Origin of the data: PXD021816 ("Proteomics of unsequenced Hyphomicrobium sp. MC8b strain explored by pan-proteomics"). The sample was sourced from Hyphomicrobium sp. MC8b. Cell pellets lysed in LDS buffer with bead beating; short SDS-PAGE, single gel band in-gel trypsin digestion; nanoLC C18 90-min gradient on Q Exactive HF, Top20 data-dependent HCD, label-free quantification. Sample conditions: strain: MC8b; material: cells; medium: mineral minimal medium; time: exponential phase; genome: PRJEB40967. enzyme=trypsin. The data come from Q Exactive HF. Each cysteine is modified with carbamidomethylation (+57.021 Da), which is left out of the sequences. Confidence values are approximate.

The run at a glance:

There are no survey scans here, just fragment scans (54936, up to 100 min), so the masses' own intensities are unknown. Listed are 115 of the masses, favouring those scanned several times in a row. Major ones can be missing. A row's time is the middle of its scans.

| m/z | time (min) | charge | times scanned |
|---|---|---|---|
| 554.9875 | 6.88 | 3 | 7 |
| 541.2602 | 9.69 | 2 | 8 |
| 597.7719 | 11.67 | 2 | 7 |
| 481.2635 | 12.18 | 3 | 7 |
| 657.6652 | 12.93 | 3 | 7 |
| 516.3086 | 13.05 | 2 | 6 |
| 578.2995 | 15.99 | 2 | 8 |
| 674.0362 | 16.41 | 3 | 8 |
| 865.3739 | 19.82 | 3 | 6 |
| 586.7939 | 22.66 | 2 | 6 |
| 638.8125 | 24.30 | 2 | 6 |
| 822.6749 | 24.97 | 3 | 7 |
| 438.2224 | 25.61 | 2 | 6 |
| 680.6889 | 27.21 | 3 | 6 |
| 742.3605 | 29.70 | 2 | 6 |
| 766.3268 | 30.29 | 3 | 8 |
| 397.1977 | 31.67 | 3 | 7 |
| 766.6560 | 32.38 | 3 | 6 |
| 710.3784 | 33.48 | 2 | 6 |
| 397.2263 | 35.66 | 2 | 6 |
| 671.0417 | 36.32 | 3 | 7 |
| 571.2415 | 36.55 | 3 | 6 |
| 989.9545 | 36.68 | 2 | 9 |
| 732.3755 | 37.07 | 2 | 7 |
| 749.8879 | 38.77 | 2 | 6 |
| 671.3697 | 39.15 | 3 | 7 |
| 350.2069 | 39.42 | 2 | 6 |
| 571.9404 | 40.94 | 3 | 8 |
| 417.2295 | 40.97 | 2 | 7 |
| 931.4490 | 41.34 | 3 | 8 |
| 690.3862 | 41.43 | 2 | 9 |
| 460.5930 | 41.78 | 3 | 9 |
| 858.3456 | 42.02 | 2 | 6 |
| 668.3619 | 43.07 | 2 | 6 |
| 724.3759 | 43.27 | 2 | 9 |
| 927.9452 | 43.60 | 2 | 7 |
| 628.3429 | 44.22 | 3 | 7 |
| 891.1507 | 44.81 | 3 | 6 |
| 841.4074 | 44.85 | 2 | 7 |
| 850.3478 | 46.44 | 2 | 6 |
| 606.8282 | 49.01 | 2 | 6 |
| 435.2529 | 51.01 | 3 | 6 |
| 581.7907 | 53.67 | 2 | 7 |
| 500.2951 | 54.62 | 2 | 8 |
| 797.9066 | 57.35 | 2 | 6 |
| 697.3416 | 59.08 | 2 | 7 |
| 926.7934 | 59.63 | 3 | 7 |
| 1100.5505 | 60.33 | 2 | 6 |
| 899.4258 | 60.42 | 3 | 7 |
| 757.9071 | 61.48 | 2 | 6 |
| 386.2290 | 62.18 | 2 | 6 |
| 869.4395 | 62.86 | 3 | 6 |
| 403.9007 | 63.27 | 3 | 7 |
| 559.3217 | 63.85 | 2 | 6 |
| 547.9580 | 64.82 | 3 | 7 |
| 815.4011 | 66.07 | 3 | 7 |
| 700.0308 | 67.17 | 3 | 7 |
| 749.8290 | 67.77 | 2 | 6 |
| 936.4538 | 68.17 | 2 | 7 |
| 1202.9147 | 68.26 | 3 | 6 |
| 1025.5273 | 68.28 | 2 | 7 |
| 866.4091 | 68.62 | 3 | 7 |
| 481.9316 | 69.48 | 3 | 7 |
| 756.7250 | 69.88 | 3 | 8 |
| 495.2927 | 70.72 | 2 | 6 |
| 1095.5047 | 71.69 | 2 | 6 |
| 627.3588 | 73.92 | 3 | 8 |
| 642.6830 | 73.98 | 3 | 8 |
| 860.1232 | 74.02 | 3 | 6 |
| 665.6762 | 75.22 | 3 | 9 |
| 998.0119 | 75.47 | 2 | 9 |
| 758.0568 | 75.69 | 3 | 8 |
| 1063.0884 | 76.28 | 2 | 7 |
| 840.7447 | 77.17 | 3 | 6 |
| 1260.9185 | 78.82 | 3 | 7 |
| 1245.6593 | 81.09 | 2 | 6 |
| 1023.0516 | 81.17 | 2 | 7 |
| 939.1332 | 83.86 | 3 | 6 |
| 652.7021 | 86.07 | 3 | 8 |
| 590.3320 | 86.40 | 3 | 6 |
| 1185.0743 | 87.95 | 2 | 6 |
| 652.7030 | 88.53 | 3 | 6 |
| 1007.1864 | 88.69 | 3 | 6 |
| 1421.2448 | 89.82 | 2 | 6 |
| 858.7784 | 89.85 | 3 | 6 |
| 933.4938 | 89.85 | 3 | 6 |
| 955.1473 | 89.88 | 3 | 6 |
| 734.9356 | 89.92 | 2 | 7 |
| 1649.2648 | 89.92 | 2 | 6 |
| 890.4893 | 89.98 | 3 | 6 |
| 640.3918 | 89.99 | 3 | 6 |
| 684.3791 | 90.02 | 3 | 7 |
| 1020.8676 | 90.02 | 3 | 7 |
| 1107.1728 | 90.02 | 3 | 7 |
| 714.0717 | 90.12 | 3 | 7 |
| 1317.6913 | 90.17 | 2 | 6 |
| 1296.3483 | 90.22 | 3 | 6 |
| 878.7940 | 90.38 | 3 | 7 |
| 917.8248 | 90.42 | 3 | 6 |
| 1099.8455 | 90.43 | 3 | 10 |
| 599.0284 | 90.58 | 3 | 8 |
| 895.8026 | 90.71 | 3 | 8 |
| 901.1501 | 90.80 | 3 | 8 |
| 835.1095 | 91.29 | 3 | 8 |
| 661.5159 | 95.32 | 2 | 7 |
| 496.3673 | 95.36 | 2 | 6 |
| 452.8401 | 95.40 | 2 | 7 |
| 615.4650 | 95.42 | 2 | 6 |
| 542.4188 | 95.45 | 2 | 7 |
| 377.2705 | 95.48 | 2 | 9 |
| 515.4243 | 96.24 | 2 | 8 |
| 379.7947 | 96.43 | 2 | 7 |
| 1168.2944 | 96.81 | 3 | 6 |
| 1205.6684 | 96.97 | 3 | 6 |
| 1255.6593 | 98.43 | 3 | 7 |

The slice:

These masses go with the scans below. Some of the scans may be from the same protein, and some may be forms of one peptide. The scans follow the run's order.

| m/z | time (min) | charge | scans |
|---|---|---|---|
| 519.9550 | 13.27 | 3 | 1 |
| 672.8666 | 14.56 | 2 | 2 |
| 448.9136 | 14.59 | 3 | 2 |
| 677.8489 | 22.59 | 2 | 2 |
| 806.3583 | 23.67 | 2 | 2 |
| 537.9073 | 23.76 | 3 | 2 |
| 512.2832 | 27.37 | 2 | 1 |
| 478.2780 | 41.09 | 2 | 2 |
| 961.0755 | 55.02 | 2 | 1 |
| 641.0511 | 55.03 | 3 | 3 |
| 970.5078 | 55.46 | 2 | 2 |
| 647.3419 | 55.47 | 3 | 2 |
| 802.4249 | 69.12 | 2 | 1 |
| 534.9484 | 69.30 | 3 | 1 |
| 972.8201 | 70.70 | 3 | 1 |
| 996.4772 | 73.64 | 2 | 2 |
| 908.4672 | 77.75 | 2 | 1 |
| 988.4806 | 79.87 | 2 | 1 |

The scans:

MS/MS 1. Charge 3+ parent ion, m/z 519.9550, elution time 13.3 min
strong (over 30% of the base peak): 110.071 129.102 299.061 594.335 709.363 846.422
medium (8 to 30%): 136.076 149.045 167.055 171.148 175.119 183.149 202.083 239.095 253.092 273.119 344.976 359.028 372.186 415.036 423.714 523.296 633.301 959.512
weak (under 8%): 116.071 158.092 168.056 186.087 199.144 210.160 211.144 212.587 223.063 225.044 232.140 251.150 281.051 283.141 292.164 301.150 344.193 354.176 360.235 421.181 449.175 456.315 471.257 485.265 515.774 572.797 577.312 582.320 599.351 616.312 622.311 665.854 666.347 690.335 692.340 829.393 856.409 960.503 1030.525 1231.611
Likeliest peptide: KVVSNAIHDAYKGR, probability 0.99
Ion assignments:
* 175.12 = y1+
* 232.14 = y2+
* 360.24 = y3+
* 523.30 = y4+
* 594.34 = y5+
* 709.36 = y6+
* 846.42 = y7+
* 423.71 = y7++
* 959.51 = y8+
* 515.77 = y9++
* 572.80 = y10++
* 1231.61 = y11+
* 616.31 = y11++
* 599.35 = b6+
* 158.09 = y1-NH3+
* 577.31 = y5-NH3+
* 692.34 = y6-NH3+
* 829.39 = y7-NH3+
* 210.16 = b2-H2O+
* 211.14 = b2-NH3+
* 582.32 = b6-NH3+
* 171.15 = int VV-CO
* 186.09 = int NA
* 199.14 = int VV
* 202.08 = int SN
* 251.15 = int IH
* 253.09 = int HD
* 273.12 = int SNA
* 283.14 = int VSN-H2O
* 292.16 = int YK
* 301.15 = int VSN
* 372.19 = int VSNA
* 110.07 = immonium H
* 136.08 = immonium Y

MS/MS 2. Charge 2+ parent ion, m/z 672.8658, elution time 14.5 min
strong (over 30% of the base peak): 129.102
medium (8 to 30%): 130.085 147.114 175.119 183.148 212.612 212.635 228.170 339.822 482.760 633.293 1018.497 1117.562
Relative to scan 1, this peptide measures about 213.13 Da lighter. Moved by the same mass: scan 1's y3+ to 147.11 (y1+ here), y7+ to 633.29 (y5+ here), y11+ to 1018.50 (y9+ here).
Likeliest peptide: KVVSNAIHDAYK, probability 0.90
Ion assignments:
* 147.11 = y1+
* 633.29 = y5+
* 1018.50 = y9+
* 1117.56 = y10+
* 228.17 = b2+
* 482.76 = b9++
* 129.10 = y1-H2O+
* 130.09 = y1-NH3+

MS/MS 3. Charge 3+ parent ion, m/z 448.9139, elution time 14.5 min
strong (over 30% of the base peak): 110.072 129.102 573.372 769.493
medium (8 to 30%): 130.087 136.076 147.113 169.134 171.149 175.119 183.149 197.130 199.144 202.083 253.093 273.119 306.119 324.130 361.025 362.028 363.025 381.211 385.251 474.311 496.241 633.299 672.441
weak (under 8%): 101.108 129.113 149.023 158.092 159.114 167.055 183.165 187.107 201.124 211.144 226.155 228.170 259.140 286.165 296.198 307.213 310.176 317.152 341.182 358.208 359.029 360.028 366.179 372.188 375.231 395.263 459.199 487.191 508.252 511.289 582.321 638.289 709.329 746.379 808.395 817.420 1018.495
Same neutral mass as scan 2, in a different charge state and at about the same time. Recurring here: scan 2's b2+, y1+, y5+ and y9+.
Likeliest peptide: KVVSNAIHDAYK, probability 0.99
Ion assignments:
* 147.11 = y1+
* 310.18 = y2+
* 381.21 = y3+
* 496.24 = y4+
* 633.30 = y5+
* 317.15 = y5++
* 746.38 = y6+
* 817.42 = y7+
* 1018.50 = y9+
* 228.17 = b2+
* 129.10 = y1-H2O+
* 130.09 = y1-NH3+
* 211.14 = b2-NH3+
* 511.29 = b5-NH3+
* 582.32 = b6-NH3+
* 101.11 = a1+
* 273.12 = int SNA
* 324.13 = int HDA
* 366.18 = int IHD
* 372.19 = int VSNA
* 487.19 = int HDAY
* 110.07 = immonium H
* 136.08 = immonium Y

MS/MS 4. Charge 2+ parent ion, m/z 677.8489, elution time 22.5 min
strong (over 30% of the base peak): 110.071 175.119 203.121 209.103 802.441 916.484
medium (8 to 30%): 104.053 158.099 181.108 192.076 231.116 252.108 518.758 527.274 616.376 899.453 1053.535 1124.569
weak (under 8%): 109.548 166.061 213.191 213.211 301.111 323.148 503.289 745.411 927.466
Likeliest peptide: MVAHNGEINTLR, probability 0.99
Ion assignments:
* 175.12 = y1+
* 503.29 = y4+
* 616.38 = y5+
* 745.41 = y6+
* 802.44 = y7+
* 916.48 = y8+
* 1053.54 = y9+
* 527.27 = y9++
* 1124.57 = y10+
* 231.12 = b2+
* 899.45 = y8-NH3+
* 518.76 = y9-NH3++
* 203.12 = a2+
* 181.11 = int AH-CO
* 209.10 = int AH
* 252.11 = int HN
* 301.11 = int NGE
* 323.15 = int AHN
* 104.05 = immonium M
* 110.07 = immonium H

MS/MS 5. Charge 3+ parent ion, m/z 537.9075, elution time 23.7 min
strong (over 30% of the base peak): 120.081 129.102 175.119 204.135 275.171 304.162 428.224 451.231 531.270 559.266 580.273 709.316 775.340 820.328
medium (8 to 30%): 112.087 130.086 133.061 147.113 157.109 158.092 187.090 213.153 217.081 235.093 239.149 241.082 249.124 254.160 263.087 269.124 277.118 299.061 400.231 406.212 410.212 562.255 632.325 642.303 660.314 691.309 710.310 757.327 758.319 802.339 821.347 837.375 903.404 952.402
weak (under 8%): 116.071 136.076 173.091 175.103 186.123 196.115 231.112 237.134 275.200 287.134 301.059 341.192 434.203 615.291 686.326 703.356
Likeliest peptide: RPASM[Oxidation]TDQEEFER, probability 0.90; alternatively RP[Oxidation]ASMTDQEEFER, probability 0.10
Ion assignments for the first candidate:
* 175.12 = y1+
* 304.16 = y2+
* 451.23 = y3+
* 580.27 = y4+
* 709.32 = y5+
* 837.38 = y6+
* 952.40 = y7+
* 254.16 = b2+
* 559.27 = b5+
* 660.31 = b6+
* 775.34 = b7+
* 903.40 = b8+
* 157.11 = y1-H2O+
* 158.09 = y1-NH3+
* 287.13 = y2-NH3+
* 434.20 = y3-NH3+
* 691.31 = y5-H2O+
* 237.13 = b2-NH3+
* 642.30 = b6-H2O+
* 757.33 = b7-H2O+
* 758.32 = b7-NH3+
* 531.27 = a5+
* 217.08 = int TD
* 249.12 = int EF-CO
* 277.12 = int EF
* 112.09 = immonium R-NH3
* 120.08 = immonium F

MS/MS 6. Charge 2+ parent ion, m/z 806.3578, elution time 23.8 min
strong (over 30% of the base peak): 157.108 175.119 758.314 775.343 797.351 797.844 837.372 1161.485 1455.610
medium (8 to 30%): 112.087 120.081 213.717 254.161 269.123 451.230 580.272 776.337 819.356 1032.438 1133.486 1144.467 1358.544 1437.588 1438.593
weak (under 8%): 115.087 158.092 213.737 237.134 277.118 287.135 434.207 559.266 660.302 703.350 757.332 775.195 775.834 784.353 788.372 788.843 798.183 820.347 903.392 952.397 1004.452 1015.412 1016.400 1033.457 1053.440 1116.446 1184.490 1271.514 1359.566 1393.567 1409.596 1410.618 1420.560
Same neutral mass as scan 5, at another charge and at about the same time. Recurring here: scan 5's b6+, b7+, b8+, y1+, y3+, y4+, y6+ and y7+.
Likeliest peptide: RPASM[Oxidation]TDQEEFER, probability 0.99
Ion assignments:
* 175.12 = y1+
* 451.23 = y3+
* 580.27 = y4+
* 837.37 = y6+
* 952.40 = y7+
* 1053.44 = y8+
* 1358.54 = y11+
* 1455.61 = y12+
* 254.16 = b2+
* 559.27 = b5+
* 660.30 = b6+
* 775.34 = b7+
* 903.39 = b8+
* 1032.44 = b9+
* 1161.49 = b10+
* 1437.59 = b12+
* 157.11 = y1-H2O+
* 158.09 = y1-NH3+
* 287.14 = y2-NH3+
* 434.21 = y3-NH3+
* 819.36 = y6-H2O+
* 820.35 = y6-NH3+
* 1438.59 = y12-NH3+
* 237.13 = b2-NH3+
* 757.33 = b7-H2O+
* 758.31 = b7-NH3+
* 1015.41 = b9-NH3+
* 1144.47 = b10-NH3+
* 1420.56 = b12-NH3+
* 1133.49 = a10+
* 1409.60 = a12+
* 797.35 = prec-H2O++
* 797.84 = prec-NH3++
* 277.12 = int EF
* 112.09 = immonium R-NH3
* 120.08 = immonium F

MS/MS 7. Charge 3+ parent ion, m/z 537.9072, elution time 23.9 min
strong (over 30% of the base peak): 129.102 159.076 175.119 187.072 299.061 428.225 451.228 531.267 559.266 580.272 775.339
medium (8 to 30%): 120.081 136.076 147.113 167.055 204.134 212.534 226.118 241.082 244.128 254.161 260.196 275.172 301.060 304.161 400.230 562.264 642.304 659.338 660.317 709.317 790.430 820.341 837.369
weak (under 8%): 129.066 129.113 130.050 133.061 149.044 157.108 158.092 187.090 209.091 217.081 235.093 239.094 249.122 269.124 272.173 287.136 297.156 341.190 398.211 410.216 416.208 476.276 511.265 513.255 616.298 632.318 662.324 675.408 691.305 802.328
The same precursor as scan 5 and at about the same time. Shared peaks include that scan's b6+, b7+, y1+, y2+, y3+, y4+, y5+ and y6+.
Likeliest peptide: RPASM[Oxidation]TDQEEFER, probability 0.90; alternatively RP[Oxidation]ASMTDQEEFER, probability 0.10
Ion assignments for the first candidate:
* 175.12 = y1+
* 304.16 = y2+
* 451.23 = y3+
* 226.12 = y3++
* 580.27 = y4+
* 709.32 = y5+
* 837.37 = y6+
* 254.16 = b2+
* 559.27 = b5+
* 660.32 = b6+
* 775.34 = b7+
* 157.11 = y1-H2O+
* 158.09 = y1-NH3+
* 287.14 = y2-NH3+
* 562.26 = y4-H2O+
* 691.31 = y5-H2O+
* 820.34 = y6-NH3+
* 642.30 = b6-H2O+
* 129.11 = a1+
* 531.27 = a5+
* 632.32 = a6+
* 120.08 = immonium F

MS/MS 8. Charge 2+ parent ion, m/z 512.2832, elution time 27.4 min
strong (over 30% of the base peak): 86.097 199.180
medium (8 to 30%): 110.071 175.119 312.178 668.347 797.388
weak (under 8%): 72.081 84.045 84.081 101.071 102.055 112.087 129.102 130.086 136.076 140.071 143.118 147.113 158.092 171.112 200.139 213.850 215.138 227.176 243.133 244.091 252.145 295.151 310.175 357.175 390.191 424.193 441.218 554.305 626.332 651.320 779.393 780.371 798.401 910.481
Likeliest peptide: ILENLEHR, probability 0.99
Ion assignments:
* 175.12 = y1+
* 312.18 = y2+
* 441.22 = y3+
* 554.31 = y4+
* 668.35 = y5+
* 797.39 = y6+
* 910.48 = y7+
* 227.18 = b2+
* 158.09 = y1-NH3+
* 295.15 = y2-NH3+
* 424.19 = y3-NH3+
* 651.32 = y5-NH3+
* 780.37 = y6-NH3+
* 390.19 = y6-H2O++
* 199.18 = a2+
* 215.14 = int LE-CO
* 243.13 = int LE
* 244.09 = int EN
* 357.18 = int LEN
* 84.05 = immonium E-H2O
* 86.10 = immonium L/I
* 102.06 = immonium E
* 110.07 = immonium H
* 112.09 = immonium R-NH3

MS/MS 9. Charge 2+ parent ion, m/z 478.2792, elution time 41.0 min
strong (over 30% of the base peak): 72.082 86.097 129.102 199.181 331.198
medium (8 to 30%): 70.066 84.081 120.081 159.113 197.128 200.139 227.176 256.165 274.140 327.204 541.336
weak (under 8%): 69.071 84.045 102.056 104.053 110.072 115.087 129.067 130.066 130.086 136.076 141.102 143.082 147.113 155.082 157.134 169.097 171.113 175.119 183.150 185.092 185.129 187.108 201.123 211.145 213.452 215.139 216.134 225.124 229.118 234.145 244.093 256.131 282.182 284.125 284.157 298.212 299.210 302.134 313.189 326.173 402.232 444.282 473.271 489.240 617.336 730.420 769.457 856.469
Likeliest peptide: VSDLPLPSK, probability 0.90
Ion assignments:
* 147.11 = y1+
* 234.15 = y2+
* 331.20 = y3+
* 444.28 = y4+
* 541.34 = y5+
* 856.47 = y8+
* 187.11 = b2+
* 302.13 = b3+
* 129.10 = y1-H2O+
* 130.09 = y1-NH3+
* 216.13 = y2-H2O+
* 313.19 = y3-H2O+
* 169.10 = b2-H2O+
* 284.13 = b3-H2O+
* 159.11 = a2+
* 274.14 = a3+
* 183.15 = int LP-CO
* 185.09 = int PS
* 201.12 = int DL-CO
* 211.15 = int LP
* 229.12 = int DL
* 326.17 = int DLP
* 70.07 = immonium P
* 72.08 = immonium V
* 84.08 = immonium K-NH3
* 86.10 = immonium L/I

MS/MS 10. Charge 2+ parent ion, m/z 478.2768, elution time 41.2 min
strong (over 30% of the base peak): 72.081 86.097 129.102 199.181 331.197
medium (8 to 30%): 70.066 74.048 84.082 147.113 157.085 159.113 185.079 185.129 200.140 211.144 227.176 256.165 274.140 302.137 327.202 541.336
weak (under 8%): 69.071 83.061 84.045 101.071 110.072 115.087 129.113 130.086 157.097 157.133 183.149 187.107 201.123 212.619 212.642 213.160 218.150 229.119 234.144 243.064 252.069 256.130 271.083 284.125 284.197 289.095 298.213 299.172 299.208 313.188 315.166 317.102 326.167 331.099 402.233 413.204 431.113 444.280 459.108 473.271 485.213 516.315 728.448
Same precursor as scan 9 and at about the same time. Shared peaks include scan 9's b2+, b3+, y1+, y2+, y3+, y4+ and y5+.
Likeliest peptide: VSDLPLPSK, probability 0.99
Ion assignments:
* 147.11 = y1+
* 234.14 = y2+
* 331.20 = y3+
* 444.28 = y4+
* 541.34 = y5+
* 187.11 = b2+
* 302.14 = b3+
* 129.10 = y1-H2O+
* 130.09 = y1-NH3+
* 313.19 = y3-H2O+
* 284.13 = b3-H2O+
* 159.11 = a2+
* 274.14 = a3+
* 183.15 = int LP-CO
* 201.12 = int DL-CO
* 211.14 = int LP
* 229.12 = int DL
* 413.20 = int SDLP
* 70.07 = immonium P
* 72.08 = immonium V
* 84.08 = immonium K-NH3
* 86.10 = immonium L/I

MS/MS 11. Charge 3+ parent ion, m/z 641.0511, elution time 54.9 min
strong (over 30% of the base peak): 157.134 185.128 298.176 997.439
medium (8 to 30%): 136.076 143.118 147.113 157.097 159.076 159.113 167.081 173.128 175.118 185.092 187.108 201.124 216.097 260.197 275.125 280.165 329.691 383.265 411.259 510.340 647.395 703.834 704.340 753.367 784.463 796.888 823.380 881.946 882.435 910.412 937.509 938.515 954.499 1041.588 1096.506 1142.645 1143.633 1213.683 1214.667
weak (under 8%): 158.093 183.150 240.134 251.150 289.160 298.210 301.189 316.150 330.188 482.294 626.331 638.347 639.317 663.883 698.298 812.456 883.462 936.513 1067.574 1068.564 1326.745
Likeliest peptide: IAIPSLLATSAVHHHLIK, probability 0.99
Ion assignments:
* 147.11 = y1+
* 260.20 = y2+
* 510.34 = y4+
* 647.40 = y5+
* 784.46 = y6+
* 1041.59 = y9+
* 1142.65 = y10+
* 1213.68 = y11+
* 1326.75 = y12+
* 663.88 = y12++
* 812.46 = y15++
* 185.13 = b2+
* 298.21 = b3+
* 482.29 = b5+
* 157.13 = a2+
* 280.17 = int IPS-H2O
* 298.18 = int IPS
* 411.26 = int IPSL

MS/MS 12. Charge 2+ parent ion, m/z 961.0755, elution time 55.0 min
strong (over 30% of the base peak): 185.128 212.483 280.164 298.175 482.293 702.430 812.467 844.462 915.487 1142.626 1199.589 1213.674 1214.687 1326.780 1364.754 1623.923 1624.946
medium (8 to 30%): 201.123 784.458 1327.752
The same neutral mass as scan 11, in a different charge state and at about the same time. Shared peaks include scan 11's b2+, b5+, y6+, y10+, y11+ and y15++.
Likeliest peptide: IAIPSLLATSAVHHHLIK, probability 0.90
Ion assignments:
* 784.46 = y6+
* 1142.63 = y10+
* 1213.67 = y11+
* 1326.78 = y12+
* 1623.92 = y15+
* 812.47 = y15++
* 185.13 = b2+
* 482.29 = b5+
* 201.12 = int SL
* 280.16 = int IPS-H2O
* 298.18 = int IPS
* 1214.69 = y11+ 13C

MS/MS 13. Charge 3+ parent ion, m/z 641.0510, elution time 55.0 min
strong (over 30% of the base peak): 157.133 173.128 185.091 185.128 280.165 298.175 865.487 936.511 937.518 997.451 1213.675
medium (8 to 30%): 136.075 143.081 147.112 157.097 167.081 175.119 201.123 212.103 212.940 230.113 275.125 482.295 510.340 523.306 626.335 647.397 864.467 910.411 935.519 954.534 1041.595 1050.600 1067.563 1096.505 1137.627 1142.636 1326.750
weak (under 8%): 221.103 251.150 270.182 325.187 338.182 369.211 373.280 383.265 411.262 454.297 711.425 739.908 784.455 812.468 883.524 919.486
Same precursor as scan 11 and at about the same time. Shared peaks include that scan's y4+, y5+, y6+, y9+, y10+, y11+, y12+ and y15++.
Likeliest peptide: IAIPSLLATSAVHHHLIK, probability 0.99
Ion assignments:
* 147.11 = y1+
* 373.28 = y3+
* 510.34 = y4+
* 647.40 = y5+
* 784.46 = y6+
* 883.52 = y7+
* 1041.60 = y9+
* 1142.64 = y10+
* 1213.68 = y11+
* 1326.75 = y12+
* 812.47 = y15++
* 185.13 = b2+
* 482.30 = b5+
* 711.43 = y13-H2O++
* 157.13 = a2+
* 280.17 = int IPS-H2O
* 298.18 = int IPS
* 369.21 = int AIPS
* 411.26 = int IPSL

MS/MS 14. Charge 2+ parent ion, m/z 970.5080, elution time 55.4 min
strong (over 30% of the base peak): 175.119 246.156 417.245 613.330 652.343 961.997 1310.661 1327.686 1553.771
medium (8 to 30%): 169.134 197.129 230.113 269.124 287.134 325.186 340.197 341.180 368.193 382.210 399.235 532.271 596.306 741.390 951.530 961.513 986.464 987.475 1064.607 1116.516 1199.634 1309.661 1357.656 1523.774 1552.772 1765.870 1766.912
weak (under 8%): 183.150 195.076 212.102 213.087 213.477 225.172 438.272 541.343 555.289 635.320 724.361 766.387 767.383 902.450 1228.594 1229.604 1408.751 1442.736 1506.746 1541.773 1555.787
Likeliest peptide: RLEVDQPILTNEDLER, probability 0.99
Ion assignments:
* 175.12 = y1+
* 417.25 = y3+
* 532.27 = y4+
* 1199.63 = y10+
* 1327.69 = y11+
* 1442.74 = y12+
* 1541.77 = y13+
* 399.24 = b3+
* 613.33 = b5+
* 741.39 = b6+
* 951.53 = b8+
* 1064.61 = b9+
* 1408.75 = b12+
* 1523.77 = b13+
* 1765.87 = b15+
* 287.13 = y2-NH3+
* 1309.66 = y11-H2O+
* 1310.66 = y11-NH3+
* 1766.91 = y15-NH3+
* 382.21 = b3-NH3+
* 596.31 = b5-NH3+
* 724.36 = b6-NH3+
* 1506.75 = b13-NH3+
* 961.51 = prec-H2O++
* 962.00 = prec-NH3++

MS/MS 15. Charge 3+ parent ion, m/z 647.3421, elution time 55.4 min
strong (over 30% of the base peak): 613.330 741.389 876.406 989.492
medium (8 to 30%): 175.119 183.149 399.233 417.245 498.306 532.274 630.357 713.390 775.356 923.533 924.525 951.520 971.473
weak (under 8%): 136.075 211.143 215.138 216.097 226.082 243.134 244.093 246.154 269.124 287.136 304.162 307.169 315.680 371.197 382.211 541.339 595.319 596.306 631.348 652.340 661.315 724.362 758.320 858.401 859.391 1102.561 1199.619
The same neutral mass as scan 14, at another charge and at about the same time. Recurring here: scan 14's b3+, b5+, b6+, b8+, y1+, y3+, y4+ and y10+.
Likeliest peptide: RLEVDQPILTNEDLER, probability 0.99
Ion assignments:
* 175.12 = y1+
* 304.16 = y2+
* 417.25 = y3+
* 532.27 = y4+
* 661.32 = y5+
* 775.36 = y6+
* 876.41 = y7+
* 989.49 = y8+
* 1102.56 = y9+
* 1199.62 = y10+
* 399.23 = b3+
* 498.31 = b4+
* 613.33 = b5+
* 307.17 = b5++
* 741.39 = b6+
* 371.20 = b6++
* 951.52 = b8+
* 287.14 = y2-NH3+
* 858.40 = y7-H2O+
* 971.47 = y8-H2O+
* 382.21 = b3-NH3+
* 595.32 = b5-H2O+
* 596.31 = b5-NH3+
* 724.36 = b6-NH3+
* 631.35 = b11-H2O++
* 713.39 = a6+
* 923.53 = a8+
* 183.15 = int PI-CO
* 211.14 = int PI
* 215.14 = int LT
* 216.10 = int TN
* 243.13 = int LE
* 244.09 = int DQ

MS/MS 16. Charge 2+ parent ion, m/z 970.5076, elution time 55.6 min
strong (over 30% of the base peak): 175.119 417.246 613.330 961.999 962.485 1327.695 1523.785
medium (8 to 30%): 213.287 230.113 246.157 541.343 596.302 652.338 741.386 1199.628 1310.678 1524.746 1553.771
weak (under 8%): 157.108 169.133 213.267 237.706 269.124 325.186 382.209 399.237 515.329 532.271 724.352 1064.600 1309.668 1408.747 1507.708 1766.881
The same precursor as scan 14 and at about the same time. Shared peaks include that scan's b9+, b12+, b13+, y1+, y3+, y4+, y10+ and y11+.
Likeliest peptide: RLEVDQPILTNEDLER, probability 0.90
Ion assignments:
* 175.12 = y1+
* 417.25 = y3+
* 532.27 = y4+
* 1199.63 = y10+
* 1327.70 = y11+
* 399.24 = b3+
* 613.33 = b5+
* 741.39 = b6+
* 1064.60 = b9+
* 1408.75 = b12+
* 1523.79 = b13+
* 157.11 = y1-H2O+
* 1309.67 = y11-H2O+
* 1310.68 = y11-NH3+
* 1524.75 = y13-NH3+
* 1766.88 = y15-NH3+
* 382.21 = b3-NH3+
* 596.30 = b5-NH3+
* 724.35 = b6-NH3+
* 962.00 = prec-NH3++

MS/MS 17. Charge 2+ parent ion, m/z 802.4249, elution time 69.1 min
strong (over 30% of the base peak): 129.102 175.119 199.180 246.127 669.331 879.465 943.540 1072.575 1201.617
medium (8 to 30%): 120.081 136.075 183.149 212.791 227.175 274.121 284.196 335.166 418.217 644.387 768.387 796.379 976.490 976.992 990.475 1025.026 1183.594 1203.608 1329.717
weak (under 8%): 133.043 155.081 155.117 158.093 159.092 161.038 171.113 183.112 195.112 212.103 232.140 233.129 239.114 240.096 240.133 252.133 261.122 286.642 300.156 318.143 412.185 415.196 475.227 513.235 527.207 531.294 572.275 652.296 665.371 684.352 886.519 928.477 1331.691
Likeliest peptide: CLKEEGLELIGWR as its M+1 isotope, probability 0.99
Ion assignments:
* 175.12 = y1+
* 418.22 = y3+
* 531.29 = y4+
* 644.39 = y5+
* 886.52 = y7+
* 943.54 = y8+
* 1072.58 = y9+
* 1201.62 = y10+
* 1329.72 = y11+
* 665.37 = y11++
* 274.12 = b2+
* 158.09 = y1-NH3+
* 1183.59 = y10-H2O+
* 133.04 = a1+
* 246.13 = a2+
* 171.11 = int GL
* 199.18 = int LI-CO
* 227.18 = int LI
* 284.20 = int LIG
* 300.16 = int EGL
* 159.09 = immonium W

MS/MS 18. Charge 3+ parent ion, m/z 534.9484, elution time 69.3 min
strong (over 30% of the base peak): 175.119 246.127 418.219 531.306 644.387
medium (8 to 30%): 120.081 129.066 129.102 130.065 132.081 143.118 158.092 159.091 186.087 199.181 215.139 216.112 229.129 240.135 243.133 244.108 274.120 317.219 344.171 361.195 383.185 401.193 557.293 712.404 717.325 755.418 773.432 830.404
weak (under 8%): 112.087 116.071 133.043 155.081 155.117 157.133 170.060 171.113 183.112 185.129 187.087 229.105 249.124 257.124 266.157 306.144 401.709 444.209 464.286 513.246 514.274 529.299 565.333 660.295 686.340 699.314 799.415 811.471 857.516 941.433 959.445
Likeliest peptide: CLKEEGLELIGWR, probability 0.99
Ion assignments:
* 175.12 = y1+
* 361.20 = y2+
* 418.22 = y3+
* 531.31 = y4+
* 266.16 = y4++
* 644.39 = y5+
* 773.43 = y6+
* 274.12 = b2+
* 660.30 = b5+
* 717.33 = b6+
* 830.40 = b7+
* 959.45 = b8+
* 158.09 = y1-NH3+
* 344.17 = y2-NH3+
* 401.19 = y3-NH3+
* 514.27 = y4-NH3+
* 755.42 = y6-H2O+
* 513.25 = b4-H2O+
* 257.12 = b4-H2O++
* 699.31 = b6-H2O+
* 941.43 = b8-H2O+
* 133.04 = a1+
* 246.13 = a2+
* 143.12 = int GL-CO
* 171.11 = int GL
* 215.14 = int LE-CO
* 216.11 = int GW-CO
* 243.13 = int LE
* 244.11 = int GW
* 444.21 = int KEEG
* 112.09 = immonium R-NH3
* 159.09 = immonium W

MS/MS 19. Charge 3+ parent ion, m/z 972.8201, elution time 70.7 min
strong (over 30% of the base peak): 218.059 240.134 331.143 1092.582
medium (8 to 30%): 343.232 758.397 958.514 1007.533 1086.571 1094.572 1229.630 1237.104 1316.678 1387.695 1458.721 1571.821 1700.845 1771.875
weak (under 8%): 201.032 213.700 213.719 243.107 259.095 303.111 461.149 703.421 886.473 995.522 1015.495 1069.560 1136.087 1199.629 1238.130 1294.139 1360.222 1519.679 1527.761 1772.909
Likeliest peptide: GCIISDEELKAEIAASHPYETWLKR, probability 0.99
Ion assignments:
* 703.42 = y5+
* 995.52 = y7+
* 1092.58 = y8+
* 1229.63 = y9+
* 1316.68 = y10+
* 1387.70 = y11+
* 1571.82 = y13+
* 1700.85 = y14+
* 886.47 = y15++
* 1136.09 = y19++
* 1237.10 = y21++
* 218.06 = b2+
* 331.14 = b3+
* 1458.72 = b13+
* 461.15 = int SDEE

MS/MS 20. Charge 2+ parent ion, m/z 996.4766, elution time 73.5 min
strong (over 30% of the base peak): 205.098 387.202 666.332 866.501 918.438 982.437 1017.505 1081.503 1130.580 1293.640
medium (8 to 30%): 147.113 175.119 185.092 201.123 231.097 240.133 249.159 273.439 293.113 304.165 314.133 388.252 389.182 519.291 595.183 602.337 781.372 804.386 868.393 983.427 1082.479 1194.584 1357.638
Likeliest peptide: FGVTTEYLVNSDM[Oxidation]MQIK, probability 0.70; alternatively FGVTTEYLVNSDMM[Oxidation]QIK, probability 0.25
Ion assignments for the first candidate:
* 147.11 = y1+
* 388.25 = y3+
* 519.29 = y4+
* 666.33 = y5+
* 781.37 = y6+
* 868.39 = y7+
* 982.44 = y8+
* 1081.50 = y9+
* 1194.58 = y10+
* 1357.64 = y11+
* 205.10 = b2+
* 304.17 = b3+
* 602.34 = y5-CH4SO+
* 918.44 = y8-CH4SO+
* 1017.51 = y9-CH4SO+
* 1130.58 = y10-CH4SO+
* 387.20 = b4-H2O+
* 201.12 = int VT
* 231.10 = int TE
* 293.11 = int EY

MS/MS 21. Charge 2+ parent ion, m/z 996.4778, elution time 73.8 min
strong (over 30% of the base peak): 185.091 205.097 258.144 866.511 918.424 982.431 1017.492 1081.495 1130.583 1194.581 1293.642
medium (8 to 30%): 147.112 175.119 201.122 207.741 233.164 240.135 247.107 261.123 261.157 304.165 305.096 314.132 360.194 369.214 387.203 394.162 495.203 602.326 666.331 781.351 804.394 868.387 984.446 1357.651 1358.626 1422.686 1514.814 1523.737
Likeliest peptide: FGVTTEYLVNSDMM[Oxidation]QIK, probability 0.65; alternatively FGVTTEYLVNSDM[Oxidation]MQIK, probability 0.30
Ion assignments for the first candidate:
* 147.11 = y1+
* 666.33 = y5+
* 781.35 = y6+
* 868.39 = y7+
* 982.43 = y8+
* 1081.50 = y9+
* 1194.58 = y10+
* 1357.65 = y11+
* 205.10 = b2+
* 304.17 = b3+
* 804.39 = y7-CH4SO+
* 1130.58 = y10-CH4SO+
* 1293.64 = y11-CH4SO+
* 1422.69 = y12-CH4SO+
* 1523.74 = y13-CH4SO+
* 387.20 = b4-H2O+
* 240.14 = int GVT-H2O
* 258.14 = int GVT
* 394.16 = int TEY

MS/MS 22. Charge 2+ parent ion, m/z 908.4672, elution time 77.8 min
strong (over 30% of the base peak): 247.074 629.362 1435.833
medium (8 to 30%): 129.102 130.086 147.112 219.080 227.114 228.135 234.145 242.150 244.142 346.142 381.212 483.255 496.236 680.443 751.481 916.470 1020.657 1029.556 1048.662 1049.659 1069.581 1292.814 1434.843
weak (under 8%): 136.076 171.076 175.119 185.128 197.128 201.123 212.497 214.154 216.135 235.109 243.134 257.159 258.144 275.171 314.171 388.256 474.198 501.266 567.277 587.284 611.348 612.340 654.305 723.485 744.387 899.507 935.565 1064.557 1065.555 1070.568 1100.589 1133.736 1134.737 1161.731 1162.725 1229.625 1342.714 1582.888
Likeliest peptide: not identified

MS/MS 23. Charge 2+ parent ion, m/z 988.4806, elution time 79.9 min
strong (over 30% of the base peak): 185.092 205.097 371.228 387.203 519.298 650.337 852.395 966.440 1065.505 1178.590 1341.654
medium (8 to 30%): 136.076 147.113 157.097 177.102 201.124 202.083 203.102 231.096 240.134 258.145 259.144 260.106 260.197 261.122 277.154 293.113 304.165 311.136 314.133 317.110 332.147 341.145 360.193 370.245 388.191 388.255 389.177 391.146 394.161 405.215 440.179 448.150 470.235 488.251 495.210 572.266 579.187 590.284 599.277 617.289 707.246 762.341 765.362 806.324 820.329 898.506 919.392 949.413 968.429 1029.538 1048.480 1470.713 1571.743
Likeliest peptide: FGVTTEYLVNSDMMQIK, probability 0.99
Ion assignments:
* 147.11 = y1+
* 260.20 = y2+
* 388.26 = y3+
* 519.30 = y4+
* 650.34 = y5+
* 765.36 = y6+
* 852.40 = y7+
* 966.44 = y8+
* 1065.51 = y9+
* 1178.59 = y10+
* 1341.65 = y11+
* 1571.74 = y13+
* 205.10 = b2+
* 304.17 = b3+
* 405.22 = b4+
* 370.25 = y3-H2O+
* 371.23 = y3-NH3+
* 949.41 = y8-NH3+
* 1048.48 = y9-NH3+
* 387.20 = b4-H2O+
* 488.25 = b5-H2O+
* 617.29 = b6-H2O+
* 177.10 = a2+
* 157.10 = int GV
* 185.09 = int TT-H2O
* 201.12 = int VT
* 202.08 = int NS
* 203.10 = int TT
* 231.10 = int TE
* 240.13 = int GVT-H2O
* 258.15 = int GVT
* 260.11 = int MQ
* 277.15 = int YL
* 293.11 = int EY
* 314.13 = int TTE-H2O
* 317.11 = int NSD
* 332.15 = int TTE
* 391.15 = int MMQ
* 394.16 = int TEY
* 448.15 = int NSDM
* 495.21 = int TTEY
* 136.08 = immonium Y

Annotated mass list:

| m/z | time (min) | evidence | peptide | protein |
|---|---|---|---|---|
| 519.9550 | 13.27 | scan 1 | KVVSNAIHDAYKGR | Glutamate synthase [NADPH] large chain (A0A1I7MWJ5) |
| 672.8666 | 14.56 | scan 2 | KVVSNAIHDAYK | Glutamate synthase [NADPH] large chain (A0A1I7MWJ5) |
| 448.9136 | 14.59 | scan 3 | KVVSNAIHDAYK | Glutamate synthase [NADPH] large chain (A0A1I7MWJ5) |
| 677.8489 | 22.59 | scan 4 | MVAHNGEINTLR | Glutamate synthase [NADPH] large chain (A0A1I7MWJ5) |
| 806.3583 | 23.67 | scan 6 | RPASM[Oxidation]TDQEEFER | Glutamate synthase [NADPH] large chain (A0A1I7MWJ5) |
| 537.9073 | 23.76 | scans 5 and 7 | RPASM[Oxidation]TDQEEFER (site uncertain) | Glutamate synthase [NADPH] large chain (A0A1I7MWJ5) |
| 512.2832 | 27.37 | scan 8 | ILENLEHR | Glutamate synthase [NADPH] large chain (A0A1I7MWJ5) |
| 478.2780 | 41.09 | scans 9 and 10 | VSDLPLPSK | Glutamate synthase [NADPH] large chain (A0A1I7MWJ5) |
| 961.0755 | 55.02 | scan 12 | IAIPSLLATSAVHHHLIK | a variant or close relative of Glutamate synthase [NADPH] large chain (A0A1I7MWJ5) |
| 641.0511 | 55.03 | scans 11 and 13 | IAIPSLLATSAVHHHLIK | a variant or close relative of Glutamate synthase [NADPH] large chain (A0A1I7MWJ5) |
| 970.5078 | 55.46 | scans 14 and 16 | RLEVDQPILTNEDLER | a variant or close relative of Glutamate synthase [NADPH] large chain (A0A1I7MWJ5) |
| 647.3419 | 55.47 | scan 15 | RLEVDQPILTNEDLER | a variant or close relative of Glutamate synthase [NADPH] large chain (A0A1I7MWJ5) |
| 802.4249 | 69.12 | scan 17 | CLKEEGLELIGWR as its M+1 isotope | Glutamate synthase [NADPH] large chain (A0A1I7MWJ5) |
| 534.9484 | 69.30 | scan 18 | CLKEEGLELIGWR | Glutamate synthase [NADPH] large chain (A0A1I7MWJ5) |
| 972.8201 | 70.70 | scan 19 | GCIISDEELKAEIAASHPYETWLKR | Glutamate synthase [NADPH] large chain (A0A1I7MWJ5) |
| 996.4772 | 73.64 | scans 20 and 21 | FGVTTEYLVNSDM[Oxidation]MQIK (site uncertain) | a variant or close relative of Glutamate synthase [NADPH] large chain (A0A1I7MWJ5) |
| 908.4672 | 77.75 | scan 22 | unassigned | - |
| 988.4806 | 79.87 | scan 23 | FGVTTEYLVNSDMMQIK | a variant or close relative of Glutamate synthase [NADPH] large chain (A0A1I7MWJ5) |

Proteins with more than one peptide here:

- Scans 1, 2, 3, 4, 5, 6, 7, 8, 9, 10, 11, 12, 13, 14, 15, 16, 17, 18, 19, 20, 21 and 23: 11 peptides of Glutamate synthase [NADPH] large chain (SAMN04488557_0569, A0A1I7MWJ5, Hyphomicrobium facile) or of its close relatives.